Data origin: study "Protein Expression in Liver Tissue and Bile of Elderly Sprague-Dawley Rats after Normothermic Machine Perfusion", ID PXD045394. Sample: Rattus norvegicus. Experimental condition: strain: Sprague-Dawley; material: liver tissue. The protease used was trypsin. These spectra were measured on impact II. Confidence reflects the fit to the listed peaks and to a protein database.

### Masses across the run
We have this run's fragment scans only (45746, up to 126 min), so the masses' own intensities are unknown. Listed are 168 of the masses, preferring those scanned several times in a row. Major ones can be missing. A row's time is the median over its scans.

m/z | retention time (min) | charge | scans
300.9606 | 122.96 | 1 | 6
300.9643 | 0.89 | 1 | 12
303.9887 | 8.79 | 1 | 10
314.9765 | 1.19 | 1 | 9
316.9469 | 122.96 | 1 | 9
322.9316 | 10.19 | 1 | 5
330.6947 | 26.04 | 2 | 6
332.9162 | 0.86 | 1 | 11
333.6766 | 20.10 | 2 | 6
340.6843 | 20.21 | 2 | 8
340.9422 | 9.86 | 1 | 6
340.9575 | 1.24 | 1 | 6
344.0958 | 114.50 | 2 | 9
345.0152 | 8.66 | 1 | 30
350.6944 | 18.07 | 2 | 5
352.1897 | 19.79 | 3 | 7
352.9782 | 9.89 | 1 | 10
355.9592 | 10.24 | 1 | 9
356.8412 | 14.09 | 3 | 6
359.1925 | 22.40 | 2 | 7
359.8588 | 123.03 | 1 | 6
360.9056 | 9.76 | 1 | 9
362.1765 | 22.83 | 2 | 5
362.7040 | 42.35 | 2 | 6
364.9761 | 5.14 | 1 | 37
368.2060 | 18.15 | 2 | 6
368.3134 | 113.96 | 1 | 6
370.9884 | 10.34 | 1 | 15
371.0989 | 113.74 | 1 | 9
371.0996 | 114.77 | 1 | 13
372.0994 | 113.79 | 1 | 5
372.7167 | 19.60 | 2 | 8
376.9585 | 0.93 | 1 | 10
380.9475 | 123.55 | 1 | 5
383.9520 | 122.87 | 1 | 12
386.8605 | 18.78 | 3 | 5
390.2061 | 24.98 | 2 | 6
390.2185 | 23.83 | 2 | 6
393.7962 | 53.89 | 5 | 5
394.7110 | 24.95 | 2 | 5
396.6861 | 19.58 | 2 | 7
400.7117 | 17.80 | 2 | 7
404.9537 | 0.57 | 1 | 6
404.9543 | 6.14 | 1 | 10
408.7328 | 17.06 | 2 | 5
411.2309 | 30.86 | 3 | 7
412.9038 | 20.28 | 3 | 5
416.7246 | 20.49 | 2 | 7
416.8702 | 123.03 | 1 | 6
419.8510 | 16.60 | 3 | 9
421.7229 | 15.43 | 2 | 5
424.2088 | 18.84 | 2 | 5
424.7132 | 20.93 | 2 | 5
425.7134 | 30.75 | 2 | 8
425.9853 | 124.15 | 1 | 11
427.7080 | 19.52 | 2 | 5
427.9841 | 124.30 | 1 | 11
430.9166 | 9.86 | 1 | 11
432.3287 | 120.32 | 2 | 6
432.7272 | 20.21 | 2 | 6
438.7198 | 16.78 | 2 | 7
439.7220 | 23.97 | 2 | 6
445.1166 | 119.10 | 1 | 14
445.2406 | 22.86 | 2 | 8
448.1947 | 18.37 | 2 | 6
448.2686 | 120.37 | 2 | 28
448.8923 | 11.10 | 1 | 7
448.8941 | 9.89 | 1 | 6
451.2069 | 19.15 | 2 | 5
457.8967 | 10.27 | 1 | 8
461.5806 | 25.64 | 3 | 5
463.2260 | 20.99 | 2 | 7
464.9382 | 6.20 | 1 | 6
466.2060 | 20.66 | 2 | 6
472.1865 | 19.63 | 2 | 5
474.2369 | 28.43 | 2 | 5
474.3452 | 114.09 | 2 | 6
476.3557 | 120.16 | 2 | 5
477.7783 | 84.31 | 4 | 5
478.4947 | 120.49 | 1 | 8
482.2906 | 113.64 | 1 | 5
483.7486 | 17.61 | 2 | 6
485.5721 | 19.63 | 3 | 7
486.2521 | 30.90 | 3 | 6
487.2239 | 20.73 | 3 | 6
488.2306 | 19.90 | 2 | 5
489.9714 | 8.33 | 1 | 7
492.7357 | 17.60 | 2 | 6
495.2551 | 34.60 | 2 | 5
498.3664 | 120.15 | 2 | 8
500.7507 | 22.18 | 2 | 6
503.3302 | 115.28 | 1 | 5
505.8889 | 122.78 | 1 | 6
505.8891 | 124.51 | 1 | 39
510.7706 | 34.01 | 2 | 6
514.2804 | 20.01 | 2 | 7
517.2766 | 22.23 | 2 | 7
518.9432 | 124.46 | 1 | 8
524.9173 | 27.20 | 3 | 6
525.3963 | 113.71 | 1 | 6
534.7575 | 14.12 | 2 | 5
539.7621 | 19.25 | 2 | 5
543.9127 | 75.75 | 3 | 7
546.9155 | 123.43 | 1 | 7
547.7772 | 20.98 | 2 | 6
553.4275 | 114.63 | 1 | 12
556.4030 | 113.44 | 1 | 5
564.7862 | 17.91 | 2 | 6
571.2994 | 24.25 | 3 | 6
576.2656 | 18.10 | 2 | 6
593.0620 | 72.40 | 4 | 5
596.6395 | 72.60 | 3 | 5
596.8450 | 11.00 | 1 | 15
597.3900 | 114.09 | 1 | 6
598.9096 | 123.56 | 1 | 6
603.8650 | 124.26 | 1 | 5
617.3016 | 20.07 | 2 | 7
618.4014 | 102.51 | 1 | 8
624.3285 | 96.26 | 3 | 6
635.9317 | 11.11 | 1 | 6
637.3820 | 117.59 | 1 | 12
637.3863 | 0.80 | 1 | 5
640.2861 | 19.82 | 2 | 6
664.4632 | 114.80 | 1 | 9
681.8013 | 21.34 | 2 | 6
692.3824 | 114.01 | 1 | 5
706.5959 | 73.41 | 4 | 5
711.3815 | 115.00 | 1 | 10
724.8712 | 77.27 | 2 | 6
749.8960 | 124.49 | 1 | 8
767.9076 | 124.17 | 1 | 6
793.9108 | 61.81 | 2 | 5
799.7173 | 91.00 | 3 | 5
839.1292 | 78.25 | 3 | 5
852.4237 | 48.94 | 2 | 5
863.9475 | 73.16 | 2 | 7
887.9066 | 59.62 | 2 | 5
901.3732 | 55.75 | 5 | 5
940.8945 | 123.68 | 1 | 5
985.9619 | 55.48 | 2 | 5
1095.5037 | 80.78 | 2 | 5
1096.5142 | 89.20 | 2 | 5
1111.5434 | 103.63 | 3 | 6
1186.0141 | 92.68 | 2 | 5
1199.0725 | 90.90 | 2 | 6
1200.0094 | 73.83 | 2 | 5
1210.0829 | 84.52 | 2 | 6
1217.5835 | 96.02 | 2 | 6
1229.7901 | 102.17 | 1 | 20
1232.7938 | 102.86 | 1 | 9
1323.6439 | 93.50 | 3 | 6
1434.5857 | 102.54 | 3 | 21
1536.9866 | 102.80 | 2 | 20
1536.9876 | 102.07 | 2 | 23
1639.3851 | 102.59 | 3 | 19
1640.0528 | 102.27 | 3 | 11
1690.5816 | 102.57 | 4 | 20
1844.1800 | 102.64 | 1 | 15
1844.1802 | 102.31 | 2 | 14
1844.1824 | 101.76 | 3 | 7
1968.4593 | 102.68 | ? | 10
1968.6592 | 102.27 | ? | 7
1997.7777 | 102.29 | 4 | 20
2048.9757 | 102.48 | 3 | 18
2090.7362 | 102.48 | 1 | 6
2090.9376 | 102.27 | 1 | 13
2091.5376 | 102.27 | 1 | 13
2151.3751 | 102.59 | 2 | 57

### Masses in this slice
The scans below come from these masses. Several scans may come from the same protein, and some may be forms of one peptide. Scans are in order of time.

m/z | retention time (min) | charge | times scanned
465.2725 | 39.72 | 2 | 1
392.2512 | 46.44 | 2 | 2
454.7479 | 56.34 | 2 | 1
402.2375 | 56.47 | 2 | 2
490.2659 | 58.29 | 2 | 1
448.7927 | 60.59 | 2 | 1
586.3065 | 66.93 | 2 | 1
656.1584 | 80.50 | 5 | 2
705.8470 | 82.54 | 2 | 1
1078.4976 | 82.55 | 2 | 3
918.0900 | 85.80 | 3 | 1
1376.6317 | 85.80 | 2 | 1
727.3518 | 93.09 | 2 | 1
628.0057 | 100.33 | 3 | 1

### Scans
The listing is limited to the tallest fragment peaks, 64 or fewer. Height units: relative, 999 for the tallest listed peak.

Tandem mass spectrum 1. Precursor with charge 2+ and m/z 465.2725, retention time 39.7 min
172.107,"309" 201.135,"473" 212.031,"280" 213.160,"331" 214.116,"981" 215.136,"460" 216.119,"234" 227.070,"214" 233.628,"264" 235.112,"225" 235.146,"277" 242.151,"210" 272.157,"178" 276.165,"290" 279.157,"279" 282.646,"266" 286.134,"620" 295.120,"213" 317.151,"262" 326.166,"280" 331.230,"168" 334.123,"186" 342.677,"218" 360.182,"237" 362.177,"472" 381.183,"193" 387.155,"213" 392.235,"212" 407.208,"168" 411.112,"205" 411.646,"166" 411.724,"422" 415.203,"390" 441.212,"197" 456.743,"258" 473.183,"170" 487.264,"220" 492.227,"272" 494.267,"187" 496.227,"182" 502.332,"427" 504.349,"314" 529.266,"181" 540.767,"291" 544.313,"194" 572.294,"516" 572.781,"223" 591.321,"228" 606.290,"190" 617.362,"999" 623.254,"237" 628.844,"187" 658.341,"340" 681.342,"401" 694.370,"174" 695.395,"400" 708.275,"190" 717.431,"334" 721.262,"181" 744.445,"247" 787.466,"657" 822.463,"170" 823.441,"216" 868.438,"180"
Proposed peptide: AAAVDLITR (prob. 0.98)
Fragment matches: [(617.362, "y(5)"), (214.116, "b(3)"), (787.466, "y(7)"), (502.332, "y(4)"), (276.165, "y(2)")]

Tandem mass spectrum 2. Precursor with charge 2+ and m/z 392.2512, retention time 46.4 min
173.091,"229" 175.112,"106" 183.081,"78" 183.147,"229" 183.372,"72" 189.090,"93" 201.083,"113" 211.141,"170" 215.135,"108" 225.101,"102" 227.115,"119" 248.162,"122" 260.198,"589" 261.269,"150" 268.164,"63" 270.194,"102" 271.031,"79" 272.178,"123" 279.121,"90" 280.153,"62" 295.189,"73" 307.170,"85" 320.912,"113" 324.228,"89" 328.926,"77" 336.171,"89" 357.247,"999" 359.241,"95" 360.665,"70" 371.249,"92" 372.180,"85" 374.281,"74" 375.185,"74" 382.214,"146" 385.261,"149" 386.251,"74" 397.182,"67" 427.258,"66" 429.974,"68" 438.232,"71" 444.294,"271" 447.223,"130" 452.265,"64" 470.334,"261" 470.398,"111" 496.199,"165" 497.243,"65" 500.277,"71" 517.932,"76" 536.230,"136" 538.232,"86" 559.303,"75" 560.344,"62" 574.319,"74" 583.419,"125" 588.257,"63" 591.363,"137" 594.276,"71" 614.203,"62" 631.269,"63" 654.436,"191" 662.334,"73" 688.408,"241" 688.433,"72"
Proposed peptide: EALLPLK (prob. 0.85)
Fragment matches: [(357.247, "y(3)"), (260.198, "y(2)"), (470.334, "y(4)"), (173.091, "a(2)"), (583.419, "y(5)"), (201.083, "b(2)"), (324.228, "LLP internal"), (427.258, "b(4)")]

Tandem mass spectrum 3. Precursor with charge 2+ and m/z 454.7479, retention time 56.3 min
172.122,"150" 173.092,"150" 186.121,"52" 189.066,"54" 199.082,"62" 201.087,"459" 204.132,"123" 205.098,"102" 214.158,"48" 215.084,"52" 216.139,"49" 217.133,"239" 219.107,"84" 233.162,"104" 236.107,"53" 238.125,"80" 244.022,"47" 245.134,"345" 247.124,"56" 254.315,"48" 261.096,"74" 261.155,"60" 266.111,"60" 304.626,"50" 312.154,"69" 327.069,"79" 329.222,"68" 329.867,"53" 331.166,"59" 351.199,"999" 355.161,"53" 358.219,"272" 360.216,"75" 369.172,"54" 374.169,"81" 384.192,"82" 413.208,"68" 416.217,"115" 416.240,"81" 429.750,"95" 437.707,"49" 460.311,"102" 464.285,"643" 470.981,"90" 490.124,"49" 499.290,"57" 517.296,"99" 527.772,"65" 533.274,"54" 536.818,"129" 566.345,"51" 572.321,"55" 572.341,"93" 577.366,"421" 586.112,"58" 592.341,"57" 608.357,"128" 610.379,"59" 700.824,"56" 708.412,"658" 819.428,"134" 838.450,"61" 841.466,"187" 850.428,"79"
Proposed peptide: AEMLLFGK (prob. 0.99)
Fragment matches: [(351.199, "y(3)"), (708.412, "y(6)"), (464.285, "y(4)"), (201.087, "b(2)"), (577.366, "y(5)"), (173.092, "a(2)"), (819.428, "y(7)-H2O"), (204.132, "y(2)"), (186.121, "y(2)-H2O")]

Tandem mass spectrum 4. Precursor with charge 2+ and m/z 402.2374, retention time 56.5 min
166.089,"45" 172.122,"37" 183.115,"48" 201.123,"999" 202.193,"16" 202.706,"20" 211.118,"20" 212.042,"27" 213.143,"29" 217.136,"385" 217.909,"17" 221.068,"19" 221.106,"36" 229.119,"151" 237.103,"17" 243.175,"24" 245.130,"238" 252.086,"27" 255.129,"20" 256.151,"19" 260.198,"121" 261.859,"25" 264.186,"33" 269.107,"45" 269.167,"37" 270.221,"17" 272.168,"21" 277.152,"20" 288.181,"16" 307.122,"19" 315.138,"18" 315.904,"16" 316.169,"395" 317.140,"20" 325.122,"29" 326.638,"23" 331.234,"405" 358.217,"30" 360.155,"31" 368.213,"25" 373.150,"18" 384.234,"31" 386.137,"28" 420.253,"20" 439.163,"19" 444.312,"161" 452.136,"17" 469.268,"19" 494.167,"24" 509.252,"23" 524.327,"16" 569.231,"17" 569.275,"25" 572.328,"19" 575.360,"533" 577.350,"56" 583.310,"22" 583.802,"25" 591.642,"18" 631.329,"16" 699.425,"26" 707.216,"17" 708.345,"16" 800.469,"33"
Proposed peptide: DIMLALK (prob. 0.75)
Fragment matches: [(201.123, "a(2)"), (575.360, "y(5)"), (331.234, "y(3)"), (316.169, "MLA internal"), (217.136, "IM-CO internal"), (245.130, "IM internal"), (444.312, "y(4)"), (229.119, "b(2)"), (260.198, "y(2)"), (360.155, "b(3)"), (358.217, "IML internal"), (243.175, "y(2)-NH3"), (288.181, "y(5) 2+")]

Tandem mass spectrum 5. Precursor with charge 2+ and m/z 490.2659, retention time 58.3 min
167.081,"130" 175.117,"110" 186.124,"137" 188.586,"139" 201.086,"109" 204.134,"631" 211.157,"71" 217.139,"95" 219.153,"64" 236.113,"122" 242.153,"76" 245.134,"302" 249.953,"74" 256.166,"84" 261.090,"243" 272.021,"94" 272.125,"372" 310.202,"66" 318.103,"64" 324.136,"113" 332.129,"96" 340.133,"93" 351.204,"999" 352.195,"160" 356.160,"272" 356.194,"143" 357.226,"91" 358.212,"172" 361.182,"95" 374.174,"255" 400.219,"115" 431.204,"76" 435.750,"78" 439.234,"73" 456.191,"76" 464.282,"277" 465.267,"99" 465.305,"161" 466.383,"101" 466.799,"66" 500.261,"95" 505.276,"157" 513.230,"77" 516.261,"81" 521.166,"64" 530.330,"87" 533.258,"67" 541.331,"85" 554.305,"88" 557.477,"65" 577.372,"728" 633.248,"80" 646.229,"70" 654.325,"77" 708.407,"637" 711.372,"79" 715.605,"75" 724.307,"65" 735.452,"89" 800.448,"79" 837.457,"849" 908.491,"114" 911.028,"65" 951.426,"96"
Compared with scan 3, this peptide measures about 71.04 Da heavier. Shared peaks include scan 3's y(2), y(3), y(4), y(5) and y(6). Moved by the same mass: that scan's b(2) to 272.125 (b(3) here).
Proposed peptide: AAEMLLFGK (prob. 0.99)
Fragment matches: [(351.204, "y(3)"), (837.457, "y(7)"), (577.372, "y(5)"), (708.407, "y(6)"), (204.134, "y(2)"), (272.125, "b(3)"), (245.134, "ML internal"), (464.282, "y(4)"), (374.174, "EML internal"), (261.090, "EM internal"), (186.124, "y(2)-H2O"), (908.491, "y(8)"), (201.086, "AE internal"), (332.129, "AEM internal"), (217.139, "ML-CO internal")]

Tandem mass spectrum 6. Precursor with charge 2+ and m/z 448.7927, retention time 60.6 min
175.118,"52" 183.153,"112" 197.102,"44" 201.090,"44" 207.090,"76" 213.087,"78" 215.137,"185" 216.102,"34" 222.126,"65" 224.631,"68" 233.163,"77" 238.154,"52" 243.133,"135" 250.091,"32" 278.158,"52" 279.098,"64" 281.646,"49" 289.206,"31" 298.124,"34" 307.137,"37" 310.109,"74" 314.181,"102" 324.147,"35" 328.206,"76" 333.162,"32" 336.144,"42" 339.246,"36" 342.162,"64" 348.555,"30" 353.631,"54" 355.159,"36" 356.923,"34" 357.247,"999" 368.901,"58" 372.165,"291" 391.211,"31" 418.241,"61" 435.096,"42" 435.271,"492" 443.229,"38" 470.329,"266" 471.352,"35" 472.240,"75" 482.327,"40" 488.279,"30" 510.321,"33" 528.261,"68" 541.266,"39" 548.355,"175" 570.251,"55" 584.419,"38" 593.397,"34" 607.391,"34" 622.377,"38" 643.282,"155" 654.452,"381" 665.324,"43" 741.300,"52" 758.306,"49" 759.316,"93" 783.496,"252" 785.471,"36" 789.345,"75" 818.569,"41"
Proposed peptide: LEALLPLK (prob. 0.90)
Fragment matches: [(357.247, "y(3)"), (654.452, "y(6)"), (470.329, "y(4)"), (783.496, "y(7)"), (215.137, "a(2)"), (243.133, "b(2)")]

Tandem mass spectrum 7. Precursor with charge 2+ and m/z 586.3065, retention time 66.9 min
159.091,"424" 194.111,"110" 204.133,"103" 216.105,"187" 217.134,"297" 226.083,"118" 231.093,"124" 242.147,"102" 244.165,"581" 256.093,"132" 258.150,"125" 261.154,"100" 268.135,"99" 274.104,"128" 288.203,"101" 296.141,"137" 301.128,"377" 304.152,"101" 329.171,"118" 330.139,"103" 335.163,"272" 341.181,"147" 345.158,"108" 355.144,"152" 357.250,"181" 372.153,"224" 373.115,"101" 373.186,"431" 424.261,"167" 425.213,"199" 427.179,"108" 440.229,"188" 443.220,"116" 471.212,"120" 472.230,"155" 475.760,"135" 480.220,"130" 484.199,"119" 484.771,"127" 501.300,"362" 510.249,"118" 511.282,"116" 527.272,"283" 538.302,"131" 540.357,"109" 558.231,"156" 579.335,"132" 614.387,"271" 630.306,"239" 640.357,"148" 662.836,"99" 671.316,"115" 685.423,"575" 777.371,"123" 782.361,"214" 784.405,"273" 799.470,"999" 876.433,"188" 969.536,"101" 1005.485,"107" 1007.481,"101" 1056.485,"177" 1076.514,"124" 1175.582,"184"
Proposed peptide: DAWNALGSLPK (prob. 0.99)
Fragment matches: [(799.470, "y(8)"), (244.165, "y(2)"), (685.423, "y(7)"), (159.091, "imm W"), (501.300, "y(5)"), (614.387, "y(6)"), (357.250, "y(3)"), (558.231, "b(5)"), (355.144, "b(3)-H2O"), (671.316, "b(6)"), (345.158, "a(3)"), (242.147, "y(5)-H2O 2+")]

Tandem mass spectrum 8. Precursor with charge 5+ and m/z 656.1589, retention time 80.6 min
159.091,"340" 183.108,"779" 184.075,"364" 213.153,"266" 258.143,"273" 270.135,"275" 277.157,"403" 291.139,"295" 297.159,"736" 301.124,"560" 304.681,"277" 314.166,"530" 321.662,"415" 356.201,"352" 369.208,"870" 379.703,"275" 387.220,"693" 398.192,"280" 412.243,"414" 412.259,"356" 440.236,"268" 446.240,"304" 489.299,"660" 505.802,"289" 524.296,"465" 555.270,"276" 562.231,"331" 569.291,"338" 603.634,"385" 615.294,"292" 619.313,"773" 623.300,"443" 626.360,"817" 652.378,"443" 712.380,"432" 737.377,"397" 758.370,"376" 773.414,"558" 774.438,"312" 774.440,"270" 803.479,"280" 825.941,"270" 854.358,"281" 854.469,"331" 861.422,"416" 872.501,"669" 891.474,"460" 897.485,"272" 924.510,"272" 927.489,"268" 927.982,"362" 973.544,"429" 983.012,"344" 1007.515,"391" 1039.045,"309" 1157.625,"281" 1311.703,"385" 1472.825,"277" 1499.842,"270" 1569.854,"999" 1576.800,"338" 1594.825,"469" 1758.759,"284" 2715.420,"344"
Proposed peptide: LNSVQSSERPLFLVHPIEGSITVFHSLAAK (prob. 0.60)
Fragment matches: [(1569.854, "y(15)"), (626.360, "y(6)"), (297.159, "b(3)-H2O"), (387.220, "y(7) 2+"), (872.501, "y(8)"), (489.299, "y(5)"), (973.544, "y(9)"), (854.469, "b(15) 2+"), (304.681, "y(6)-H2O 2+"), (1472.825, "y(14)"), (258.143, "GSI internal")]

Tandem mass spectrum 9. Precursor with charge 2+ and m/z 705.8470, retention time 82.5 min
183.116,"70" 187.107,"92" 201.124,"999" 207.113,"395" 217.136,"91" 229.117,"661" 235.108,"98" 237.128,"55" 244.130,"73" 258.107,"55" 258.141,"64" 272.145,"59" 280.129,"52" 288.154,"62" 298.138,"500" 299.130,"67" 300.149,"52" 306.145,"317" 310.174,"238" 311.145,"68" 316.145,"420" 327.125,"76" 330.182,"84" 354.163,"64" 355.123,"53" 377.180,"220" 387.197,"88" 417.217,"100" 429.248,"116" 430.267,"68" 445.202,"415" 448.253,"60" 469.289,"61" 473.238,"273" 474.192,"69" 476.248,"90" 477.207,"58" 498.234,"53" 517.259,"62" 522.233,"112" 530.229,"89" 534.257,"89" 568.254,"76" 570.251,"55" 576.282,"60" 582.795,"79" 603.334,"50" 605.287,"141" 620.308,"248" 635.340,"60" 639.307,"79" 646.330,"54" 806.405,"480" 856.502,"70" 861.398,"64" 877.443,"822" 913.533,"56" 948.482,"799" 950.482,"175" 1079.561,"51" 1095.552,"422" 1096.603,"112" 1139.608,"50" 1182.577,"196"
Proposed peptide: DLSFAAVSFYYK (prob. 0.99)
Fragment matches: [(201.124, "a(2)"), (877.443, "y(7)"), (948.482, "y(8)"), (229.117, "b(2)"), (298.138, "b(3)-H2O"), (806.405, "y(6)"), (1095.552, "y(9)"), (316.145, "b(3)"), (445.202, "b(4)-H2O"), (207.113, "SF-CO internal"), (306.145, "SFA internal"), (473.238, "y(3)"), (620.308, "y(4)"), (310.174, "y(2)"), (377.180, "SFAA internal"), (1182.577, "y(10)"), (605.287, "b(6)"), (235.108, "SF internal"), (187.107, "VS internal"), (534.257, "b(5)"), (582.795, "y(10)-H2O 2+"), (288.154, "a(3)")]

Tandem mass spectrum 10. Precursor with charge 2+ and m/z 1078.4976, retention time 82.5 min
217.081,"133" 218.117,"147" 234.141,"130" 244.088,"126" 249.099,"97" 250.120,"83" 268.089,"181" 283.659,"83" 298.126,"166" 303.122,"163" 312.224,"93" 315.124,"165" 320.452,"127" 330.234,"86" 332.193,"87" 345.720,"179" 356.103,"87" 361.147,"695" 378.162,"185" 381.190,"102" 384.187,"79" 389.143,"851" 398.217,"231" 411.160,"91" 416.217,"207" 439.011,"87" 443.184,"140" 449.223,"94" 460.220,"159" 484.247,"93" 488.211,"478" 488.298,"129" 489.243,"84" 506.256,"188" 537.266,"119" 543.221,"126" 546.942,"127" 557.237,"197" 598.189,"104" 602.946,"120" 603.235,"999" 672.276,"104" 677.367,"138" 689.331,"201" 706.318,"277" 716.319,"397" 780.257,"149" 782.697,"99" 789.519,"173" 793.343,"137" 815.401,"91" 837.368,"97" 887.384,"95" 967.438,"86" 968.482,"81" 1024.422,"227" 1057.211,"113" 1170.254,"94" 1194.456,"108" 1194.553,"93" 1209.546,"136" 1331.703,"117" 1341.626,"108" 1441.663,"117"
Proposed peptide: [-17.0265]-QNYVDLVSSLSSSSEASSQGK (prob. 0.90)
Fragment matches: [(603.235, "b(5)"), (389.143, "b(3)"), (361.147, "a(3)"), (488.211, "b(4)"), (716.319, "b(6)"), (506.256, "y(5)"), (378.162, "YVD internal"), (460.220, "a(4)"), (1341.626, "y(14)"), (815.401, "b(7)"), (332.193, "y(3)"), (967.438, "y(10)")]

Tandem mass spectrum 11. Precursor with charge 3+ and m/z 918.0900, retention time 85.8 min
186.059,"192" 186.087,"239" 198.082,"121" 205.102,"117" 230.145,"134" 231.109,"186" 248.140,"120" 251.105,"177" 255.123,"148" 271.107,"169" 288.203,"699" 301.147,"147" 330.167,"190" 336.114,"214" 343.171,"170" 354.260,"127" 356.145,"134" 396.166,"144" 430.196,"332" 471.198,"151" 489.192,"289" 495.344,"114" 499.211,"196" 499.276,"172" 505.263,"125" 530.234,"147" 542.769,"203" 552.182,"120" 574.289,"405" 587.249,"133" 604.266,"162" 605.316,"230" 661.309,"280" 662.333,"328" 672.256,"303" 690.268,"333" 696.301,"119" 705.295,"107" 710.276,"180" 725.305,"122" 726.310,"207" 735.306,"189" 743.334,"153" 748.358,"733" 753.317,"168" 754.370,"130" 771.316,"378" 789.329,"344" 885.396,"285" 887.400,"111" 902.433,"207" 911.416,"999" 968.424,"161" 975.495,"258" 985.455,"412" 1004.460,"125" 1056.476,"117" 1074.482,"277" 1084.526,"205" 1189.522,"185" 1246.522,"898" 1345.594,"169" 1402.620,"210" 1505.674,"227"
Proposed peptide: NASTDNSVITVFTGVGDYYSSGNDLR (prob. 0.99)
Fragment matches: [(911.416, "y(8)"), (1246.522, "y(11)"), (748.358, "y(7)"), (288.203, "y(2)"), (985.455, "b(10)-H2O"), (574.289, "y(5)"), (771.316, "b(8)-H2O"), (789.329, "b(8)"), (690.268, "b(7)"), (672.256, "b(7)-H2O"), (489.192, "b(5)"), (885.396, "b(9)-NH3"), (1074.482, "y(9)"), (186.087, "b(2)"), (1402.620, "y(13)"), (902.433, "b(9)"), (1084.526, "b(11)-H2O"), (1189.522, "y(10)"), (1345.594, "y(12)"), (743.334, "y(14)-H2O 2+"), (1056.476, "y(9)-H2O")]

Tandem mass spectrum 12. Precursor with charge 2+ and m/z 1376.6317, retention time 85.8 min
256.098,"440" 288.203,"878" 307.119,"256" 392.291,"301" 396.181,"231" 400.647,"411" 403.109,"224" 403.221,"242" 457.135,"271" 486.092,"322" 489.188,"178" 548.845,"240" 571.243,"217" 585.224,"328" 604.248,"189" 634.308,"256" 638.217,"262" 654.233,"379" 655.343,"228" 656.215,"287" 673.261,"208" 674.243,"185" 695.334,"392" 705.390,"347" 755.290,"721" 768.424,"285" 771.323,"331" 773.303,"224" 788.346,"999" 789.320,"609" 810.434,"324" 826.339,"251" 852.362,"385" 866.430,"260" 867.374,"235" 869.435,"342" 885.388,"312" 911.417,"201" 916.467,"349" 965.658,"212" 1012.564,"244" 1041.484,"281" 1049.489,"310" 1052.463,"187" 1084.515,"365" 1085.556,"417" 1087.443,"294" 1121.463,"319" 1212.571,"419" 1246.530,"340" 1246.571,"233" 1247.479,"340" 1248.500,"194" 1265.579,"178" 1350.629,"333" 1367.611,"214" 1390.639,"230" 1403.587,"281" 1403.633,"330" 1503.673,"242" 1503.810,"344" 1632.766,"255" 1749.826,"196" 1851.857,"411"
The same neutral mass as scan 11, at another charge and at about the same time. Shared peaks include that scan's b(5), y(2), y(8) and y(11).
Proposed peptide: NASTDNSVITVFTGVGDYYSSGNDLR (prob. 0.90)
Fragment matches: [(288.203, "y(2)"), (1084.515, "b(11)-H2O"), (1246.530, "y(11)"), (1350.629, "b(13)"), (771.323, "b(8)-H2O"), (585.224, "b(6)-H2O"), (885.388, "b(9)-NH3"), (1503.673, "y(14)"), (1390.639, "b(14)-NH3"), (1367.611, "precursor-H2O 2+"), (911.417, "y(8)"), (1749.826, "y(16)"), (489.188, "b(5)")]

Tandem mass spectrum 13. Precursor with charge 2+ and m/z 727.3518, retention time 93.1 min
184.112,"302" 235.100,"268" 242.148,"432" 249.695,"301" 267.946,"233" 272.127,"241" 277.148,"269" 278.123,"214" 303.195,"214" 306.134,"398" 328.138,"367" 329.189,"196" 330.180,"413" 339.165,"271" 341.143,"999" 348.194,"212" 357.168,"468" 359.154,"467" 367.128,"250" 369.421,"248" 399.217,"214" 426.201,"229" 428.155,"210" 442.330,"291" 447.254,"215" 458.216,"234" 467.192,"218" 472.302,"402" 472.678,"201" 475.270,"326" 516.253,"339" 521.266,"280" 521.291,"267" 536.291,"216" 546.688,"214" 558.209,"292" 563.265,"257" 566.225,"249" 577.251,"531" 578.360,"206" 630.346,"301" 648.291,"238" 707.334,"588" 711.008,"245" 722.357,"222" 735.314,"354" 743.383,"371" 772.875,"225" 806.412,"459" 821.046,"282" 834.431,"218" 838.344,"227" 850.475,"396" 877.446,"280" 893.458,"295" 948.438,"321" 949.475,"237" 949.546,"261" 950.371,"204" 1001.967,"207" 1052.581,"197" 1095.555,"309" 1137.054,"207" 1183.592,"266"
Proposed peptide: [+43.0058]-DLSFAAVSFYYK (prob. 0.35)
Fragment matches: [(341.143, "b(3)-H2O"), (707.334, "y(5)"), (577.251, "b(5)"), (359.154, "b(3)"), (806.412, "y(6)"), (242.148, "AAV internal"), (330.180, "LSF-H2O internal"), (1095.555, "y(9)"), (877.446, "y(7)"), (272.127, "b(2)"), (648.291, "b(6)"), (348.194, "LSF internal")]

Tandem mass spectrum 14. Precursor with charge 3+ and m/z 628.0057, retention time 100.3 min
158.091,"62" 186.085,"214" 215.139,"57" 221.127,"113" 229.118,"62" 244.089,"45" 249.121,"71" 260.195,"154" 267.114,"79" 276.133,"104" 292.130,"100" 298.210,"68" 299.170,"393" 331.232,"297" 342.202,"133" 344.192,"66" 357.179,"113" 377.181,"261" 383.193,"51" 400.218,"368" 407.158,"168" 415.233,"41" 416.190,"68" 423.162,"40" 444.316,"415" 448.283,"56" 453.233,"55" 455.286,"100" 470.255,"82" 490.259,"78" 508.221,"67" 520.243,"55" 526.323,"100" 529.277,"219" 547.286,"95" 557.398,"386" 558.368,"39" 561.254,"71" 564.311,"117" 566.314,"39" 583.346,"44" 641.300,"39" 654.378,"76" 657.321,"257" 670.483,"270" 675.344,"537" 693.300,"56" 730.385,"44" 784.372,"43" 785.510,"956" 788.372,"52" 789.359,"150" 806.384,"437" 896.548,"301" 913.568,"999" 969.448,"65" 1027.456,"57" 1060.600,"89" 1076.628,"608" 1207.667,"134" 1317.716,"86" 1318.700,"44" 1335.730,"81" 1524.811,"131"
Proposed peptide: NAITFQMYQDIILALK (prob. 0.99)
Fragment matches: [(913.568, "y(8)"), (785.510, "y(7)"), (1076.628, "y(9)"), (675.344, "b(6)"), (806.384, "b(7)"), (444.316, "y(4)"), (299.170, "b(3)"), (557.398, "y(5)"), (400.218, "b(4)"), (896.548, "y(8)-NH3"), (331.232, "y(3)"), (670.483, "y(6)"), (377.181, "TFQ internal"), (529.277, "b(5)-H2O"), (186.085, "b(2)"), (260.195, "y(2)"), (789.359, "b(7)-NH3"), (1207.667, "y(10)"), (342.202, "DII internal"), (221.127, "TF-CO internal"), (276.133, "FQ internal"), (292.130, "YQ internal"), (455.286, "DIIL internal"), (547.286, "b(5)"), (1317.716, "y(11)-H2O"), (470.255, "QDII internal"), (1335.730, "y(11)"), (249.121, "TF internal"), (298.210, "ILA internal"), (508.221, "TFQM internal"), (969.448, "b(8)"), (158.091, "a(2)"), (229.118, "DI internal"), (215.139, "IT internal"), (448.283, "y(8)-H2O 2+"), (788.372, "b(7)-H2O"), (383.193, "b(4)-NH3"), (1318.700, "y(11)-NH3"), (566.314, "y(14) 3+")]

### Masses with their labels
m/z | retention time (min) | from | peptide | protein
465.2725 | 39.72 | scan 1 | AAAVDLITR | Fasn
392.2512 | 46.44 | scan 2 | EALLPLK | Fasn
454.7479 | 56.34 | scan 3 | AEMLLFGK | Eci2
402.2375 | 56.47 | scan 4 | DIMLALK (uncertain) | a variant or close relative of Eci2, if the peptide is right
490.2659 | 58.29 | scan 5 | AAEMLLFGK | Eci2
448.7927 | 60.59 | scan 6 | LEALLPLK | Fasn
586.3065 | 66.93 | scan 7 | DAWNALGSLPK | Eci2
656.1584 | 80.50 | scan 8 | LNSVQSSERPLFLVHPIEGSITVFHSLAAK (uncertain) | Fasn, if the peptide is right
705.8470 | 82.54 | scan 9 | DLSFAAVSFYYK | Fasn
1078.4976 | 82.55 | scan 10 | [-17.0265]-QNYVDLVSSLSSSSEASSQGK | Eci2
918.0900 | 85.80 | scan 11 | NASTDNSVITVFTGVGDYYSSGNDLR | a variant or close relative of Eci2
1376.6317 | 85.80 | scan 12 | NASTDNSVITVFTGVGDYYSSGNDLR | a variant or close relative of Eci2
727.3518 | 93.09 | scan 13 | [+43.0058]-DLSFAAVSFYYK (only a guess) | Fasn, if the peptide is right
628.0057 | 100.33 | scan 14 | NAITFQMYQDIILALK | Eci2

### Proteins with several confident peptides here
- Scans 1, 2, 6 and 9: 4 peptides of Fatty acid synthase (Fasn, P12785). These scans cover residues 2378-2385, 2392-2400 and 2409-2420 of its 2505 residues. Scans 8 and 13 may belong here too.
- Scans 3, 5, 7, 10, 11, 12 and 14: 6 peptides of Enoyl-CoA delta isomerase 2 (Eci2, Q5XIC0) or of its close relatives. Scan 4 may belong here too.